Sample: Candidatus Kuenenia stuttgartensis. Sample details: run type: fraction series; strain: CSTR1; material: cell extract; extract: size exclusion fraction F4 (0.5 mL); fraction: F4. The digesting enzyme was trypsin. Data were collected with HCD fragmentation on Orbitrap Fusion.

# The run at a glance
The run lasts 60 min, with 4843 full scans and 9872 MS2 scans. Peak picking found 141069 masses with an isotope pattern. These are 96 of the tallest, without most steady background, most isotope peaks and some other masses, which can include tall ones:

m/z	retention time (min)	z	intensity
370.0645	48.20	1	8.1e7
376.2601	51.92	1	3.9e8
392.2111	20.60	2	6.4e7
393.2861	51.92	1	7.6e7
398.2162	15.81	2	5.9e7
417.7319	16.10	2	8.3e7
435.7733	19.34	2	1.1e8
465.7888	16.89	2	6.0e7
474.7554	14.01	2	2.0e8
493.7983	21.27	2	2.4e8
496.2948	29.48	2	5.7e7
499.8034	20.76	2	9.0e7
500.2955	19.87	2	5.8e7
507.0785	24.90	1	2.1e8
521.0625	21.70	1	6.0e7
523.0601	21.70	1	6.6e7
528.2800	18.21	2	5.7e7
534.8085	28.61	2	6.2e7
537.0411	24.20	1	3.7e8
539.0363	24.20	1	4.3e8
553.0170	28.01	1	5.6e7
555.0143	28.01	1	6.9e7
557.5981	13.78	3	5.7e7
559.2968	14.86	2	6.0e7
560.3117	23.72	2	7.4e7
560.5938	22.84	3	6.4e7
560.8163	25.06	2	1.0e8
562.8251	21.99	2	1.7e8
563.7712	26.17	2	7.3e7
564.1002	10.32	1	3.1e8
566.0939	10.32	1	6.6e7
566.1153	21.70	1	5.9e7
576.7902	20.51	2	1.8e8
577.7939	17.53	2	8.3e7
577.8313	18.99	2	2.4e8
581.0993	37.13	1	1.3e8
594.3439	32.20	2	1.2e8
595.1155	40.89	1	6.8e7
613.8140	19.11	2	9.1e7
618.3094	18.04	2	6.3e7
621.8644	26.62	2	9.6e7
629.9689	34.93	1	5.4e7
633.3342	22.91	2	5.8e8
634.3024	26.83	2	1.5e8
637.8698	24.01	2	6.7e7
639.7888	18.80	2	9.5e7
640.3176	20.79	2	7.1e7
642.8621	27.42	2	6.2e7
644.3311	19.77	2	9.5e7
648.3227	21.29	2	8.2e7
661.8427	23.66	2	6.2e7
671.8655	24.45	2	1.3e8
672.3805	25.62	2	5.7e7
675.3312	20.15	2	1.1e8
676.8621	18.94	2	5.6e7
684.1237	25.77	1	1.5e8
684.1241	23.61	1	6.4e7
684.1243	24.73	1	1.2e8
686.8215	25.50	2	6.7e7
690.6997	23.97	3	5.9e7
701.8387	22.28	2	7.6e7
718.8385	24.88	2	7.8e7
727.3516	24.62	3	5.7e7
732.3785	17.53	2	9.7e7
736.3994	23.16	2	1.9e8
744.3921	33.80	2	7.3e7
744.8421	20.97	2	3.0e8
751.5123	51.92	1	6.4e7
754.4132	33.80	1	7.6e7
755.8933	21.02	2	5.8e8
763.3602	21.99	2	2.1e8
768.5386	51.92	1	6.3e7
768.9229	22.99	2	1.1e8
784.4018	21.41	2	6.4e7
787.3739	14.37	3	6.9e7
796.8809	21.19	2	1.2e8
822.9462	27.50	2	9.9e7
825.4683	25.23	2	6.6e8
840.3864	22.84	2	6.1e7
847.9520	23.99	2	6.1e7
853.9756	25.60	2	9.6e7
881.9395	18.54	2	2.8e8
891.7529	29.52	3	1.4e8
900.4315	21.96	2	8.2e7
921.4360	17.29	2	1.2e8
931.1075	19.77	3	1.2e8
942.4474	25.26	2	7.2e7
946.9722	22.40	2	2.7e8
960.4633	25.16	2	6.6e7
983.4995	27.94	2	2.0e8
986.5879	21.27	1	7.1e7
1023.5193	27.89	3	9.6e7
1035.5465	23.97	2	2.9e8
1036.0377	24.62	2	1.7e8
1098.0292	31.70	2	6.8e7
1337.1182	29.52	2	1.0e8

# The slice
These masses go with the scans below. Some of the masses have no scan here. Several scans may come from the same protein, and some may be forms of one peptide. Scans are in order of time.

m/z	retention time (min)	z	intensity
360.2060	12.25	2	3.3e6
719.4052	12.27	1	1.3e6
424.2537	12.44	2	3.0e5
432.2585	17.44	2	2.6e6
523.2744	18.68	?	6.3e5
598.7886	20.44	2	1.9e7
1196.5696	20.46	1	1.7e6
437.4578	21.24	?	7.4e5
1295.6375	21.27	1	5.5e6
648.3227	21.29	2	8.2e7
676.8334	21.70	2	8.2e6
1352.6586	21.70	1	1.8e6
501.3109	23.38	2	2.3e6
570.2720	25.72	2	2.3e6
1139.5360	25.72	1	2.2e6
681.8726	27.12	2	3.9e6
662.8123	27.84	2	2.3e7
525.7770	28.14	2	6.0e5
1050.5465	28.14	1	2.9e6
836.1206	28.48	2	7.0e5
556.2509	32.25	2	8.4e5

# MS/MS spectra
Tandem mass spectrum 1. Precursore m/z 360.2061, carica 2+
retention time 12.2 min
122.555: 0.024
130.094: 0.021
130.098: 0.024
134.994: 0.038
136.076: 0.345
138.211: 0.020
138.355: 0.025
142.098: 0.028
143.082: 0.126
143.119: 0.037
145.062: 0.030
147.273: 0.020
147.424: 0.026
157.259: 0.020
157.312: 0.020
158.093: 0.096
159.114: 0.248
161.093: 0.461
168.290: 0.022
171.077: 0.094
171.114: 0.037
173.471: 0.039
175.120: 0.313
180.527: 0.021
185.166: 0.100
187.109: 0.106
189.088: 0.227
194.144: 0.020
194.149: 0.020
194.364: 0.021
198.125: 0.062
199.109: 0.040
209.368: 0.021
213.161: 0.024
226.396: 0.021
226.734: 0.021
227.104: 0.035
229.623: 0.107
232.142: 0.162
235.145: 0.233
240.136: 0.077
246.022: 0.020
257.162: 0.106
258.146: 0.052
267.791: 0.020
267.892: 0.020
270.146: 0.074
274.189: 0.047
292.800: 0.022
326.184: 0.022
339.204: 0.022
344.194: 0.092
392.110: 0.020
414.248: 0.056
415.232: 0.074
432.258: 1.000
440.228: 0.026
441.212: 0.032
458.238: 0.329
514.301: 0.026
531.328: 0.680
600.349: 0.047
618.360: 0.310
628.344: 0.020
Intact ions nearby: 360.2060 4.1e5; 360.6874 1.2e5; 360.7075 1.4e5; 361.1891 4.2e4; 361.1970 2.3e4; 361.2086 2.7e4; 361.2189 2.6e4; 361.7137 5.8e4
Call: TSVASVR [0.90]
Source protein: Small ribosomal subunit protein uS9 (rpsI, Q1Q7L7, Kuenenia stuttgartiensis)
Matched peaks:
int VA-CO: 143.119
y1-NH3: 158.093
int SV-CO: 159.114
a2: 161.093
b2-H2O: 171.077
int VA: 171.114
y1: 175.120
int SV: 187.109
b2: 189.088
int SVA-H2O: 240.136
y2-NH3: 257.162
int SVA: 258.146
b3-H2O: 270.146
y2: 274.189
y3-NH3: 344.194
y4-H2O: 414.248
y4-NH3: 415.232
y4: 432.258
y5-NH3: 514.301
y5: 531.328
y6-H2O: 600.349
y6: 618.360

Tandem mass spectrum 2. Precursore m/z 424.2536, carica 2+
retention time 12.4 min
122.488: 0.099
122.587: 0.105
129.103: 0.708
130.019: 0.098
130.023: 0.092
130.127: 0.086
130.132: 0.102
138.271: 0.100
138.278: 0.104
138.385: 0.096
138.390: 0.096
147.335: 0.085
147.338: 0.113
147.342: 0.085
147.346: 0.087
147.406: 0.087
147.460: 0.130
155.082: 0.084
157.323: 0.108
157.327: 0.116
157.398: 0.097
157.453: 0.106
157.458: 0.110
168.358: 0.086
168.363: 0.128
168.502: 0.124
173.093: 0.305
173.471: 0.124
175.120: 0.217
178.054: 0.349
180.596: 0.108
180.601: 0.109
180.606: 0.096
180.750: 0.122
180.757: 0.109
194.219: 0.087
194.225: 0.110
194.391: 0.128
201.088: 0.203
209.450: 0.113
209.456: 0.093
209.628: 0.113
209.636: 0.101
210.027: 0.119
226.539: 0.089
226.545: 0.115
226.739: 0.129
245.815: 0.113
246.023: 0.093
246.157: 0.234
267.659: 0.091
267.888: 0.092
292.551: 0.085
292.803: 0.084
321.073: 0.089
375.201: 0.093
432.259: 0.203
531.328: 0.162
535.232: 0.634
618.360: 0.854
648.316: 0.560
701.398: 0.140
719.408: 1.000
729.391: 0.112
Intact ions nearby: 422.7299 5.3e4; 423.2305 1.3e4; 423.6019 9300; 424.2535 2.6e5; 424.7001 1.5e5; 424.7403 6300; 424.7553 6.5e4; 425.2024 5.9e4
Compared with scan 1, the neutral mass is about 128.10 Da heavier. Recurring here: that scan's y1, y4, y5 and y6.
Call: KTSVASVR [0.95]
Source protein: Small ribosomal subunit protein uS9 (rpsI, Q1Q7L7, Kuenenia stuttgartiensis)
Matched peaks:
y1: 175.120
y4: 432.259
y5: 531.328
y6: 618.360
y7-H2O: 701.398
y7: 719.408

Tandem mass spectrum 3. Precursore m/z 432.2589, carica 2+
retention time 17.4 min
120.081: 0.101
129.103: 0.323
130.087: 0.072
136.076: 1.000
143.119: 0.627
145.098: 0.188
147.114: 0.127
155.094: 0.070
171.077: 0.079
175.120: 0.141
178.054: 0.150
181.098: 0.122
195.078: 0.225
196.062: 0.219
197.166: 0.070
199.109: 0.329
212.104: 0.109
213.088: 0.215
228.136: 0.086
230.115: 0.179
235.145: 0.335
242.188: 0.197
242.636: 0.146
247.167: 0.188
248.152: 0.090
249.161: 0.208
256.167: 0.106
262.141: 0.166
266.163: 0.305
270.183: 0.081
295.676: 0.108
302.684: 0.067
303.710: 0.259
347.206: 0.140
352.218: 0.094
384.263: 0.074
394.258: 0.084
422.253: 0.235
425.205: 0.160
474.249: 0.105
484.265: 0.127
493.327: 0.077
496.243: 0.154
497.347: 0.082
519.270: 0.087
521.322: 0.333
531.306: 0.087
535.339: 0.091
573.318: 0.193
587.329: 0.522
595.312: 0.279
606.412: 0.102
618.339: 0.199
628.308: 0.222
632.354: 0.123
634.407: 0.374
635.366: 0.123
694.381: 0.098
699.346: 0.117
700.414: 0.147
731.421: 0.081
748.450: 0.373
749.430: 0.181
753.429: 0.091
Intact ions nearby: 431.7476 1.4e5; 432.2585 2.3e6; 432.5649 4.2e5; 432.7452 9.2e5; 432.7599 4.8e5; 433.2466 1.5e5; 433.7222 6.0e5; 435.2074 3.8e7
Call: HKGVVLNP [0.98]
Source protein: Small ribosomal subunit protein uS9 (rpsI, Q1Q7L7, Kuenenia stuttgartiensis)
Matched peaks:
y2-H2O: 212.104
y2-NH3: 213.088
y2: 230.115
b2-H2O: 248.152
b2: 266.163
a4: 394.258
b4: 422.253
a5: 493.327
b5: 521.322
a6: 606.412
b6: 634.407
b7-NH3: 731.421
b7: 748.450

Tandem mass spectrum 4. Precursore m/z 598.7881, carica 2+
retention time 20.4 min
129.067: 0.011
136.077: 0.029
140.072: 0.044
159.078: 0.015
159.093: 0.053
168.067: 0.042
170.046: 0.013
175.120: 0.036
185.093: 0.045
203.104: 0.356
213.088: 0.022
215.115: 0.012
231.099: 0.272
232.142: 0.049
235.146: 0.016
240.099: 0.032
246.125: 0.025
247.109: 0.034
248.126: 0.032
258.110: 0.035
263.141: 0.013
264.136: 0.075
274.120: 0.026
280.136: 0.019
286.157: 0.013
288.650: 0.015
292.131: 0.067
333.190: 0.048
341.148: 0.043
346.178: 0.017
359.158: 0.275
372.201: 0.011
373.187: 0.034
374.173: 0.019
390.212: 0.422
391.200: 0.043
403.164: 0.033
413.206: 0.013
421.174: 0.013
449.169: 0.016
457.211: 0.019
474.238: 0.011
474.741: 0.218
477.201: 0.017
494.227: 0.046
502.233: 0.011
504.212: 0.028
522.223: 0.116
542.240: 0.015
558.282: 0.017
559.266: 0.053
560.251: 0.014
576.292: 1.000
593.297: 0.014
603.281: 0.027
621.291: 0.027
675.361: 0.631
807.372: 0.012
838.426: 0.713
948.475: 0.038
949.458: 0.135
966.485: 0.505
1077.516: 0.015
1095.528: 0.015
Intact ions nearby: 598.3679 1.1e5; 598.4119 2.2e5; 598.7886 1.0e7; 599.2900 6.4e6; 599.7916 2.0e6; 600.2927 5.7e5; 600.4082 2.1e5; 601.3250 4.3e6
Call: TEQYVWGTGR [0.99]
Source protein: Small ribosomal subunit protein uS9 (rpsI, Q1Q7L7, Kuenenia stuttgartiensis)
Matched peaks:
imm Y: 136.077
int GT: 159.078
imm W: 159.093
y1: 175.120
a2: 203.104
b2-H2O: 213.088
y2-NH3: 215.115
b2: 231.099
y2: 232.142
int YV-CO: 235.146
int EQ-H2O: 240.099
int EQ: 258.110
int YV: 263.141
int QY-CO: 264.136
y5-NH3^2: 280.136
int VW: 286.157
y5^2: 288.650
int QY: 292.131
y3: 333.190
b3-H2O: 341.148
b3: 359.158
y4-H2O: 372.201
y4-NH3: 373.187
y4: 390.212
int QYV: 391.200
int EQY-H2O: 403.164
int EQY: 421.174
y8-H2O^2: 474.741
a4: 494.227
b4-H2O: 504.212
b4: 522.223
y5-H2O: 558.282
y5-NH3: 559.266
y5: 576.292
a5: 593.297
b5-H2O: 603.281
b5: 621.291
y6: 675.361
b6: 807.372
y7: 838.426
y8-H2O: 948.475
y8-NH3: 949.458
y8: 966.485
y9-H2O: 1077.516
y9: 1095.528

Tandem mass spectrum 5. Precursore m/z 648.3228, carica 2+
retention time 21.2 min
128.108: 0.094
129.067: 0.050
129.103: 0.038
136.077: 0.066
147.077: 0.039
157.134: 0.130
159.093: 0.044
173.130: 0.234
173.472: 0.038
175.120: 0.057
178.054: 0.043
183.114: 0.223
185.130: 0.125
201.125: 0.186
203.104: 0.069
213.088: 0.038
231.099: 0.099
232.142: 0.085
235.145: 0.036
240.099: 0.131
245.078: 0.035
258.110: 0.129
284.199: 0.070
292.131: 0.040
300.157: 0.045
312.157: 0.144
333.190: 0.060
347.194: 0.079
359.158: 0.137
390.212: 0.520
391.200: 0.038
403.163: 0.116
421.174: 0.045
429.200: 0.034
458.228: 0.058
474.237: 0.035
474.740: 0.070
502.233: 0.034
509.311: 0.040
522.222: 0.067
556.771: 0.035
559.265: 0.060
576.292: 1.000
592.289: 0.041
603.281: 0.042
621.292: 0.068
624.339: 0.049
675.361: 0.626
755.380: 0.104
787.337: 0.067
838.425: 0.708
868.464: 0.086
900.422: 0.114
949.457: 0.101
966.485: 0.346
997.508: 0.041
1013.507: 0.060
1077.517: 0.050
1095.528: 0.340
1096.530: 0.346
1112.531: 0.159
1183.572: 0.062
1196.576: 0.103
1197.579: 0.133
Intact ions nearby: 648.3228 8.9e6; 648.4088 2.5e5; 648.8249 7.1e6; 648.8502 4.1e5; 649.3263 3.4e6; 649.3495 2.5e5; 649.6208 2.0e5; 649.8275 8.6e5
Compared with scan 4, this peptide measures about 99.07 Da heavier. Shared peaks include that scan's y2, y3, y4, y5, y6, y7, y8 and y9. Moved by the same mass: scan 4's b3 to 458.228 (b4 here), b4 to 621.292 (b5 here).
Call: VTEQYVWGTGR [0.99]
Source protein: Small ribosomal subunit protein uS9 (rpsI, Q1Q7L7, Kuenenia stuttgartiensis)
Matched peaks:
imm Y: 136.077
imm W: 159.093
a2: 173.130
y1: 175.120
b2-H2O: 183.114
b2: 201.125
int TE-CO: 203.104
int TE-H2O: 213.088
int TE: 231.099
y2: 232.142
int EQ-H2O: 240.099
int EQ: 258.110
int QY: 292.131
b3-H2O: 312.157
y3: 333.190
int TEQ: 359.158
y4: 390.212
int QYV: 391.200
int EQY-H2O: 403.163
int EQY: 421.174
b4: 458.228
y8-H2O^2: 474.740
int TEQY: 522.222
y5-NH3: 559.265
y5: 576.292
b5-H2O: 603.281
b5: 621.292
y6: 675.361
y7: 838.425
y8-NH3: 949.457
y8: 966.485
y9-H2O: 1077.517
y9: 1095.528
y9 13C: 1096.530
y10: 1196.576
y10 13C: 1197.579
Apparently also in the isolation window: LADELMDAYKK/2 at m/z 648.83, with b2 185.130, b3 300.157, b4 429.200, y4 509.311, y5 624.339, y6 755.380, y7 868.464, y8 997.508, y9 1112.531, y10 1183.572

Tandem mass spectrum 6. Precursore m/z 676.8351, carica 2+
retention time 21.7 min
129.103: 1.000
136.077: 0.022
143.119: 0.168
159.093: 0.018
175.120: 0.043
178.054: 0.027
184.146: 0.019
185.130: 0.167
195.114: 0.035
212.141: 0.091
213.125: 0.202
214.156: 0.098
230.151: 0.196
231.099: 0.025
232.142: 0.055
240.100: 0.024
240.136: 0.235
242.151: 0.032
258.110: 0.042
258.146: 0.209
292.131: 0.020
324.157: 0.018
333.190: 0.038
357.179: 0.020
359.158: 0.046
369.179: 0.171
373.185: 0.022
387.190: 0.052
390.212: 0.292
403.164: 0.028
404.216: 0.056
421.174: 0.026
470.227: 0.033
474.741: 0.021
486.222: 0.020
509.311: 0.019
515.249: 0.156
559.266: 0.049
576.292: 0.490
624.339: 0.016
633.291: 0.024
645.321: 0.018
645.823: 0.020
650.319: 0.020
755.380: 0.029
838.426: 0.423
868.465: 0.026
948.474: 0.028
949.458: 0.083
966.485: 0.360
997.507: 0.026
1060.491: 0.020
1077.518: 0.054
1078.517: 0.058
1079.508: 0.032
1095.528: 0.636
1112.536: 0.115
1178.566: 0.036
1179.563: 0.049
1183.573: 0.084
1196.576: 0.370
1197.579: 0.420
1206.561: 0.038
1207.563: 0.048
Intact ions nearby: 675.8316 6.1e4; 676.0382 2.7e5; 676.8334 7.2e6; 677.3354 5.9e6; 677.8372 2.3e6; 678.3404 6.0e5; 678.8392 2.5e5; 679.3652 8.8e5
Compared with scan 5, this peptide measures about 57.02 Da heavier. Recurring here: that scan's y2, y3, y4, y5, y7, y8, y9 and y10. Moved by the same mass: that scan's b2 to 258.146, b4 to 515.249.
Call: [Carbamidomethyl]-VTEQYVWGTGR [0.85]; something unlisted [0.15]
Source protein: Small ribosomal subunit protein uS9 (rpsI, Q1Q7L7, Kuenenia stuttgartiensis)
Matched peaks:
a1: 129.103
imm Y: 136.077
imm W: 159.093
y1: 175.120
a2: 230.151
int TE: 231.099
y2: 232.142
int EQ-H2O: 240.100
b2-H2O: 240.136
int EQ: 258.110
b2: 258.146
int QY: 292.131
y3: 333.190
int TEQ: 359.158
b3-H2O: 369.179
y4-NH3: 373.185
b3: 387.190
y4: 390.212
int EQY-H2O: 403.164
int EQY: 421.174
y8-H2O^2: 474.741
b4: 515.249
y5-NH3: 559.266
y5: 576.292
y7: 838.426
y8-H2O: 948.474
y8-NH3: 949.458
y8: 966.485
y9-H2O: 1077.518
y9-H2O 13C: 1078.517
y9: 1095.528
y10: 1196.576
y10 13C: 1197.579

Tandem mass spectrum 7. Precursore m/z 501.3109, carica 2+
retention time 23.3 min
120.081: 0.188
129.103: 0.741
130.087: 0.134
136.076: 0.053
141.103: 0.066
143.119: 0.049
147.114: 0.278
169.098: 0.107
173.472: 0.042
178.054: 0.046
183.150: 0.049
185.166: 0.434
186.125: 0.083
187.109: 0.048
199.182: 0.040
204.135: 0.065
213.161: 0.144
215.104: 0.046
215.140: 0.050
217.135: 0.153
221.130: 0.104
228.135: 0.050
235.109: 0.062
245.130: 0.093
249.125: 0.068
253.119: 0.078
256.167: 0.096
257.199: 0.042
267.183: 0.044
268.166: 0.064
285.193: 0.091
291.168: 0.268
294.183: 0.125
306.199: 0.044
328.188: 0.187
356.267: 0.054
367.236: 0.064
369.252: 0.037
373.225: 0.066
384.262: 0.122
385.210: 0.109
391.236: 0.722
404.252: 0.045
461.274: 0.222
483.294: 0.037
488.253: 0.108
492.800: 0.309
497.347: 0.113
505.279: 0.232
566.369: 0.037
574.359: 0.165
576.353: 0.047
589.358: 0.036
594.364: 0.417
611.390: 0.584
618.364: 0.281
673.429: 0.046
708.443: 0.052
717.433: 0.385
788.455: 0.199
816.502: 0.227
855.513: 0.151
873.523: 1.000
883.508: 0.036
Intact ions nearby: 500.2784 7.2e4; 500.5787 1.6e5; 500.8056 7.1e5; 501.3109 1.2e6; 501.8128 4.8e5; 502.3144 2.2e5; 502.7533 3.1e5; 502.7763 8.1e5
Call: KGVVLNPFK [0.99]
Source protein: Small ribosomal subunit protein uS9 (rpsI, Q1Q7L7, Kuenenia stuttgartiensis)
Matched peaks:
imm F: 120.081
y1-H2O: 129.103
y1-NH3: 130.087
y1: 147.114
b2-NH3: 169.098
int VL-CO: 185.166
b2: 186.125
int VL: 213.161
int PF-CO: 217.135
int LN: 228.135
int PF: 245.130
int GVV: 256.167
a3: 257.199
b3-H2O: 267.183
b3-NH3: 268.166
b3: 285.193
y2: 294.183
b6^2: 306.199
a4: 356.267
b4-NH3: 367.236
int GVVL: 369.252
y3-H2O: 373.225
b4: 384.262
y3: 391.236
y4-NH3: 488.253
p-NH3^2: 492.800
b5: 497.347
y4: 505.279
b6-NH3: 594.364
b6: 611.390
y5: 618.364
b7: 708.443
y6: 717.433
y7: 816.502
b8: 855.513
y8: 873.523

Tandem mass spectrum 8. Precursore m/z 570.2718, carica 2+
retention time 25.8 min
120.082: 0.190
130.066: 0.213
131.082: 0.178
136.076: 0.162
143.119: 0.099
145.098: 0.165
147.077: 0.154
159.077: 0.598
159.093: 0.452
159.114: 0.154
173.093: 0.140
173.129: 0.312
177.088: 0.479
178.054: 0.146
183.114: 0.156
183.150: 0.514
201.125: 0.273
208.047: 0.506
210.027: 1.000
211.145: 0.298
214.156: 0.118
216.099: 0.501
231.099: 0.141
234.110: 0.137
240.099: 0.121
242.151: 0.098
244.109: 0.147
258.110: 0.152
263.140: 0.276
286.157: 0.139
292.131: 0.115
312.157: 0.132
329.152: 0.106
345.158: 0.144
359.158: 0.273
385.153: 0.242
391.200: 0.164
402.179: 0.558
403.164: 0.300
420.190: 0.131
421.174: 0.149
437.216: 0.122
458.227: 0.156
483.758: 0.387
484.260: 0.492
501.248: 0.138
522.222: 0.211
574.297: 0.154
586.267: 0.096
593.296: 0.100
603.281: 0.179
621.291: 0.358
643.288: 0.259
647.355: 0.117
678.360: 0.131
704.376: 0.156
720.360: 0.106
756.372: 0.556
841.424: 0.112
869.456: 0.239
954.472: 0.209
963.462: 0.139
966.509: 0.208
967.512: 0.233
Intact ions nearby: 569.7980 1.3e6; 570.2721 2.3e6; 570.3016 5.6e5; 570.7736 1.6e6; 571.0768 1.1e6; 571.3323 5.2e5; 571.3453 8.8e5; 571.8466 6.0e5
Relative to scan 5, this peptide measures about 156.10 Da lighter. Shared peaks include scan 5's b2, b4 and b5. Shifted by that mass: that scan's y3 to 177.088 (y2 here), y4 to 234.110 (y3 here), y5 to 420.190 (y4 here).
Call: VTEQYVWGTG [0.99]
Source protein: Small ribosomal subunit protein uS9 (rpsI, Q1Q7L7, Kuenenia stuttgartiensis)
Matched peaks:
imm Y: 136.076
y2-H2O: 159.077
imm W: 159.093
a2: 173.129
y2: 177.088
b2-H2O: 183.114
b2: 201.125
y3-H2O: 216.099
y3: 234.110
b3-H2O: 312.157
int WGT: 345.158
int TEQ: 359.158
int QYV: 391.200
y4-H2O: 402.179
int EQY-H2O: 403.164
y4: 420.190
int EQY: 421.174
b4: 458.227
y5-H2O: 501.248
int TEQY: 522.222
a5: 593.296
b5-H2O: 603.281
b5: 621.291
b6: 720.360
b8: 963.462

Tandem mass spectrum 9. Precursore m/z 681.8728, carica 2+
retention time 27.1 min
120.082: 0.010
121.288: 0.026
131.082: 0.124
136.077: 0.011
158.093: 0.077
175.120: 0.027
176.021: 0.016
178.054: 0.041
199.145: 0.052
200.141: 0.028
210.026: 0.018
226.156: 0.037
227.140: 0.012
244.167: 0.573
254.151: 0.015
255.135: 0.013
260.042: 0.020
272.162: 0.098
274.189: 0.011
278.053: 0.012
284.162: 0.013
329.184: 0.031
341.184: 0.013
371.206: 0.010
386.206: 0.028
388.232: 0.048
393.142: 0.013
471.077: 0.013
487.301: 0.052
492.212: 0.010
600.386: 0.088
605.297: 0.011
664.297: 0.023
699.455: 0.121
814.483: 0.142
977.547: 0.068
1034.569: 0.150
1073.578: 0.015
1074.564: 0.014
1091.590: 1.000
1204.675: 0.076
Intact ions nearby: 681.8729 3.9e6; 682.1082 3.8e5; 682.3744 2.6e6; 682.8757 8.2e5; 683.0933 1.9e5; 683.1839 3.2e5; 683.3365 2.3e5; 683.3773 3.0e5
Call: [Carbamidomethyl]-TLGGYDVLVNVR [0.70]; something unlisted [0.30]
Source protein: Small ribosomal subunit protein uS9 (rpsI, Q1Q7L7, Kuenenia stuttgartiensis), if the peptide is right
Matched peaks:
a1: 131.082
imm Y: 136.077
y1-NH3: 158.093
y1: 175.120
a2: 244.167
b2-H2O: 254.151
b2: 272.162
y2: 274.189
b3: 329.184
y3-NH3: 371.206
b4: 386.206
y3: 388.232
int GGYD: 393.142
y4: 487.301
y5: 600.386
b6: 664.297
y6: 699.455
y7: 814.483
y8: 977.547
y9: 1034.569
y10-H2O: 1073.578
y10-NH3: 1074.564
y10: 1091.590
y11: 1204.675

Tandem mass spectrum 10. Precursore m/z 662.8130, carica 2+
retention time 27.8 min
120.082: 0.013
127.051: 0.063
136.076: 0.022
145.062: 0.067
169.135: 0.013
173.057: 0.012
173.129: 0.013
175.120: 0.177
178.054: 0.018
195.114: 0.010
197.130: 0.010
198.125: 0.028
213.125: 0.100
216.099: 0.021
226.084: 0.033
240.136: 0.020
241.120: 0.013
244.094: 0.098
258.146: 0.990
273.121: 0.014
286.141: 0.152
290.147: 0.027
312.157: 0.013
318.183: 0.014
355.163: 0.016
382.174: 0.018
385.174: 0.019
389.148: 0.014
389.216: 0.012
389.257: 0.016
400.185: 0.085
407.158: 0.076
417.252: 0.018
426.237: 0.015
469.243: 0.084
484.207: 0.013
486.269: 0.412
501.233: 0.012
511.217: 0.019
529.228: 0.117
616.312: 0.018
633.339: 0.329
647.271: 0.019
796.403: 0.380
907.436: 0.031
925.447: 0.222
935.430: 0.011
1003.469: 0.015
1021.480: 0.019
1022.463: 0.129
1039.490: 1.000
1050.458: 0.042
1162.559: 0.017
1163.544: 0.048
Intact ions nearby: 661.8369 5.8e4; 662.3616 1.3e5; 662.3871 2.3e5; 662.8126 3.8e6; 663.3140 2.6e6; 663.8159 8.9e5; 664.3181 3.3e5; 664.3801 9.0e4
Call: [Carbamidomethyl]-DINEYFPVDR [0.80]; D[Carbamidomethyl]INEYFPVDR [0.05]
Source protein: Small ribosomal subunit protein uS9 (rpsI, Q1Q7L7, Kuenenia stuttgartiensis)
Matched peaks, taking the likeliest candidate:
imm F: 120.082
imm Y: 136.076
a1: 145.062
int PV-CO: 169.135
b1: 173.057
y1: 175.120
int PV: 197.130
int NE-CO: 216.099
int NE-H2O: 226.084
int NE: 244.094
a2: 258.146
y2-NH3: 273.121
b2: 286.141
y2: 290.147
int PVD: 312.157
b3-H2O: 382.174
int NEY-H2O: 389.148
y3: 389.216
b3: 400.185
int NEY: 407.158
y4-NH3: 469.243
y4: 486.269
a4: 501.233
b4-H2O: 511.217
b4: 529.228
y5-NH3: 616.312
y5: 633.339
y6: 796.403
y7-H2O: 907.436
y7: 925.447
y8-H2O: 1021.480
y8-NH3: 1022.463
y8: 1039.490

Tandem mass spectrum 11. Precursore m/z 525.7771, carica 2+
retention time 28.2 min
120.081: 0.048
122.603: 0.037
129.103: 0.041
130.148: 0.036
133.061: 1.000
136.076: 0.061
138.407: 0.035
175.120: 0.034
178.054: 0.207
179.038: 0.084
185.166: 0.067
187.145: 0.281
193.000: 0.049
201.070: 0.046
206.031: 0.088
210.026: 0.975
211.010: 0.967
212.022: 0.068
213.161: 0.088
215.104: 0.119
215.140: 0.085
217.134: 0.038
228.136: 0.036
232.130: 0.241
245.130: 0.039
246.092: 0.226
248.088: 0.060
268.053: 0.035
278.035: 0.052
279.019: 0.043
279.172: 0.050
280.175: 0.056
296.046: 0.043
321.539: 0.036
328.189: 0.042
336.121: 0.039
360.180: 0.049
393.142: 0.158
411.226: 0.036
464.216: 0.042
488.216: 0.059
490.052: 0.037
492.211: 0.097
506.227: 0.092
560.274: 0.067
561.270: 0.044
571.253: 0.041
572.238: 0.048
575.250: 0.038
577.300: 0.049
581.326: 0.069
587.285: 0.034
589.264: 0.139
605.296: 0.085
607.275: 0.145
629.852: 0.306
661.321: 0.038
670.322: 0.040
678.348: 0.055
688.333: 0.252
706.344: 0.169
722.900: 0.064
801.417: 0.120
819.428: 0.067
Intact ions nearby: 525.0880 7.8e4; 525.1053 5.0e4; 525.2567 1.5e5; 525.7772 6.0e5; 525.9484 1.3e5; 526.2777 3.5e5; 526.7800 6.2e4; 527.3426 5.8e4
Call: TLGGYDVLVN [0.99]
Source protein: Small ribosomal subunit protein uS9 (rpsI, Q1Q7L7, Kuenenia stuttgartiensis)
Matched peaks:
y1: 133.061
imm Y: 136.076
a2: 187.145
y2-NH3: 215.104
b2: 215.140
int LGG: 228.136
y2: 232.130
y3-NH3: 328.189
int GYD: 336.121
int GGYD: 393.142
b6-H2O: 589.264
b6: 607.275
a7: 678.348
b7-H2O: 688.333
b7: 706.344
b8-H2O: 801.417
b8: 819.428

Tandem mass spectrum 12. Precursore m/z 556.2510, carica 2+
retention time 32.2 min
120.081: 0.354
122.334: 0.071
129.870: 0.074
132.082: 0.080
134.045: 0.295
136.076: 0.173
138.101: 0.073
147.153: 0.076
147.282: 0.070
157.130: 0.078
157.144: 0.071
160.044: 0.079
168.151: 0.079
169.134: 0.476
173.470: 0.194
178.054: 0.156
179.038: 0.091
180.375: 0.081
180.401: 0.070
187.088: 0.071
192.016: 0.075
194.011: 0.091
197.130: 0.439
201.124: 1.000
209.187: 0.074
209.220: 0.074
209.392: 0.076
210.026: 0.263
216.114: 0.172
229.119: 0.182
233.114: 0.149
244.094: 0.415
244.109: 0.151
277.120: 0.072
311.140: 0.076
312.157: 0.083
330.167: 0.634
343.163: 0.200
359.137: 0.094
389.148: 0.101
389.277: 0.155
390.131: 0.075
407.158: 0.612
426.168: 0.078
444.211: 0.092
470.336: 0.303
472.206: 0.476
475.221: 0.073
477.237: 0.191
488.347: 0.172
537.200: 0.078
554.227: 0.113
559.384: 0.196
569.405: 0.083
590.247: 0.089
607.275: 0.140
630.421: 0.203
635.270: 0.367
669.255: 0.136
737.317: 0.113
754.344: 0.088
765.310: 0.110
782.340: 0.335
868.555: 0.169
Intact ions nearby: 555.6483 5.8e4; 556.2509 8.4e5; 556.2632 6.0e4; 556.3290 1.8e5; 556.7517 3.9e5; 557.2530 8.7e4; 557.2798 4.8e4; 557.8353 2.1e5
Call: DINEYFPVD [0.99]
Source protein: Small ribosomal subunit protein uS9 (rpsI, Q1Q7L7, Kuenenia stuttgartiensis)
Matched peaks:
imm F: 120.081
y1: 134.045
imm Y: 136.076
a2: 201.124
b2: 229.119
y2: 233.114
y3-H2O: 312.157
y3: 330.167
b3: 343.163
int NEY-H2O: 389.148
int NEY: 407.158
a4: 444.211
b4: 472.206
y4: 477.237
int NEYF: 554.227
a5: 607.275
b5: 635.270
a6: 754.344
b6-NH3: 765.310
b6: 782.340

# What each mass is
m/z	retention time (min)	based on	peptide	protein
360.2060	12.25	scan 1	TSVASVR	rpsI
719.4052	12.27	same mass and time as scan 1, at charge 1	TSVASVR	rpsI
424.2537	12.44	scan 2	KTSVASVR	rpsI
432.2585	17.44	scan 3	HKGVVLNP	rpsI
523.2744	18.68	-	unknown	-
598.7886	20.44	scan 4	TEQYVWGTGR	rpsI
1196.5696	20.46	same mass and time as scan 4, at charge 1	TEQYVWGTGR	rpsI
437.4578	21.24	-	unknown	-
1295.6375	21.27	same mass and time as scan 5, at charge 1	VTEQYVWGTGR	rpsI
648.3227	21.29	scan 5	VTEQYVWGTGR	rpsI
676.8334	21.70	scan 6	[Carbamidomethyl]-VTEQYVWGTGR	rpsI
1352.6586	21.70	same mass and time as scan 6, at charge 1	[Carbamidomethyl]-VTEQYVWGTGR	rpsI
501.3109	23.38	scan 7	KGVVLNPFK	rpsI
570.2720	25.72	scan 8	VTEQYVWGTG	rpsI
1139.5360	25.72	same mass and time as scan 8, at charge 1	VTEQYVWGTG	rpsI
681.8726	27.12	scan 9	[Carbamidomethyl]-TLGGYDVLVNVR (uncertain)	rpsI, if the peptide is right
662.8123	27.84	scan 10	[Carbamidomethyl]-DINEYFPVDR (site uncertain)	rpsI
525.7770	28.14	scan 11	TLGGYDVLVN	rpsI
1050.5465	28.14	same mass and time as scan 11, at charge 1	TLGGYDVLVN	rpsI
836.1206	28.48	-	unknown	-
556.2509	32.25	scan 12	DINEYFPVD	rpsI

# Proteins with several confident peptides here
- Scans 1, 2, 3, 4, 5, 6, 7, 8, 10, 11 and 12: 10 peptides of Small ribosomal subunit protein uS9 (rpsI, Q1Q7L7, Kuenenia stuttgartiensis). These scans cover residues 2-12, 14-21, 35-54 and 58-67 of its 131 residues. Scan 9 may belong here too.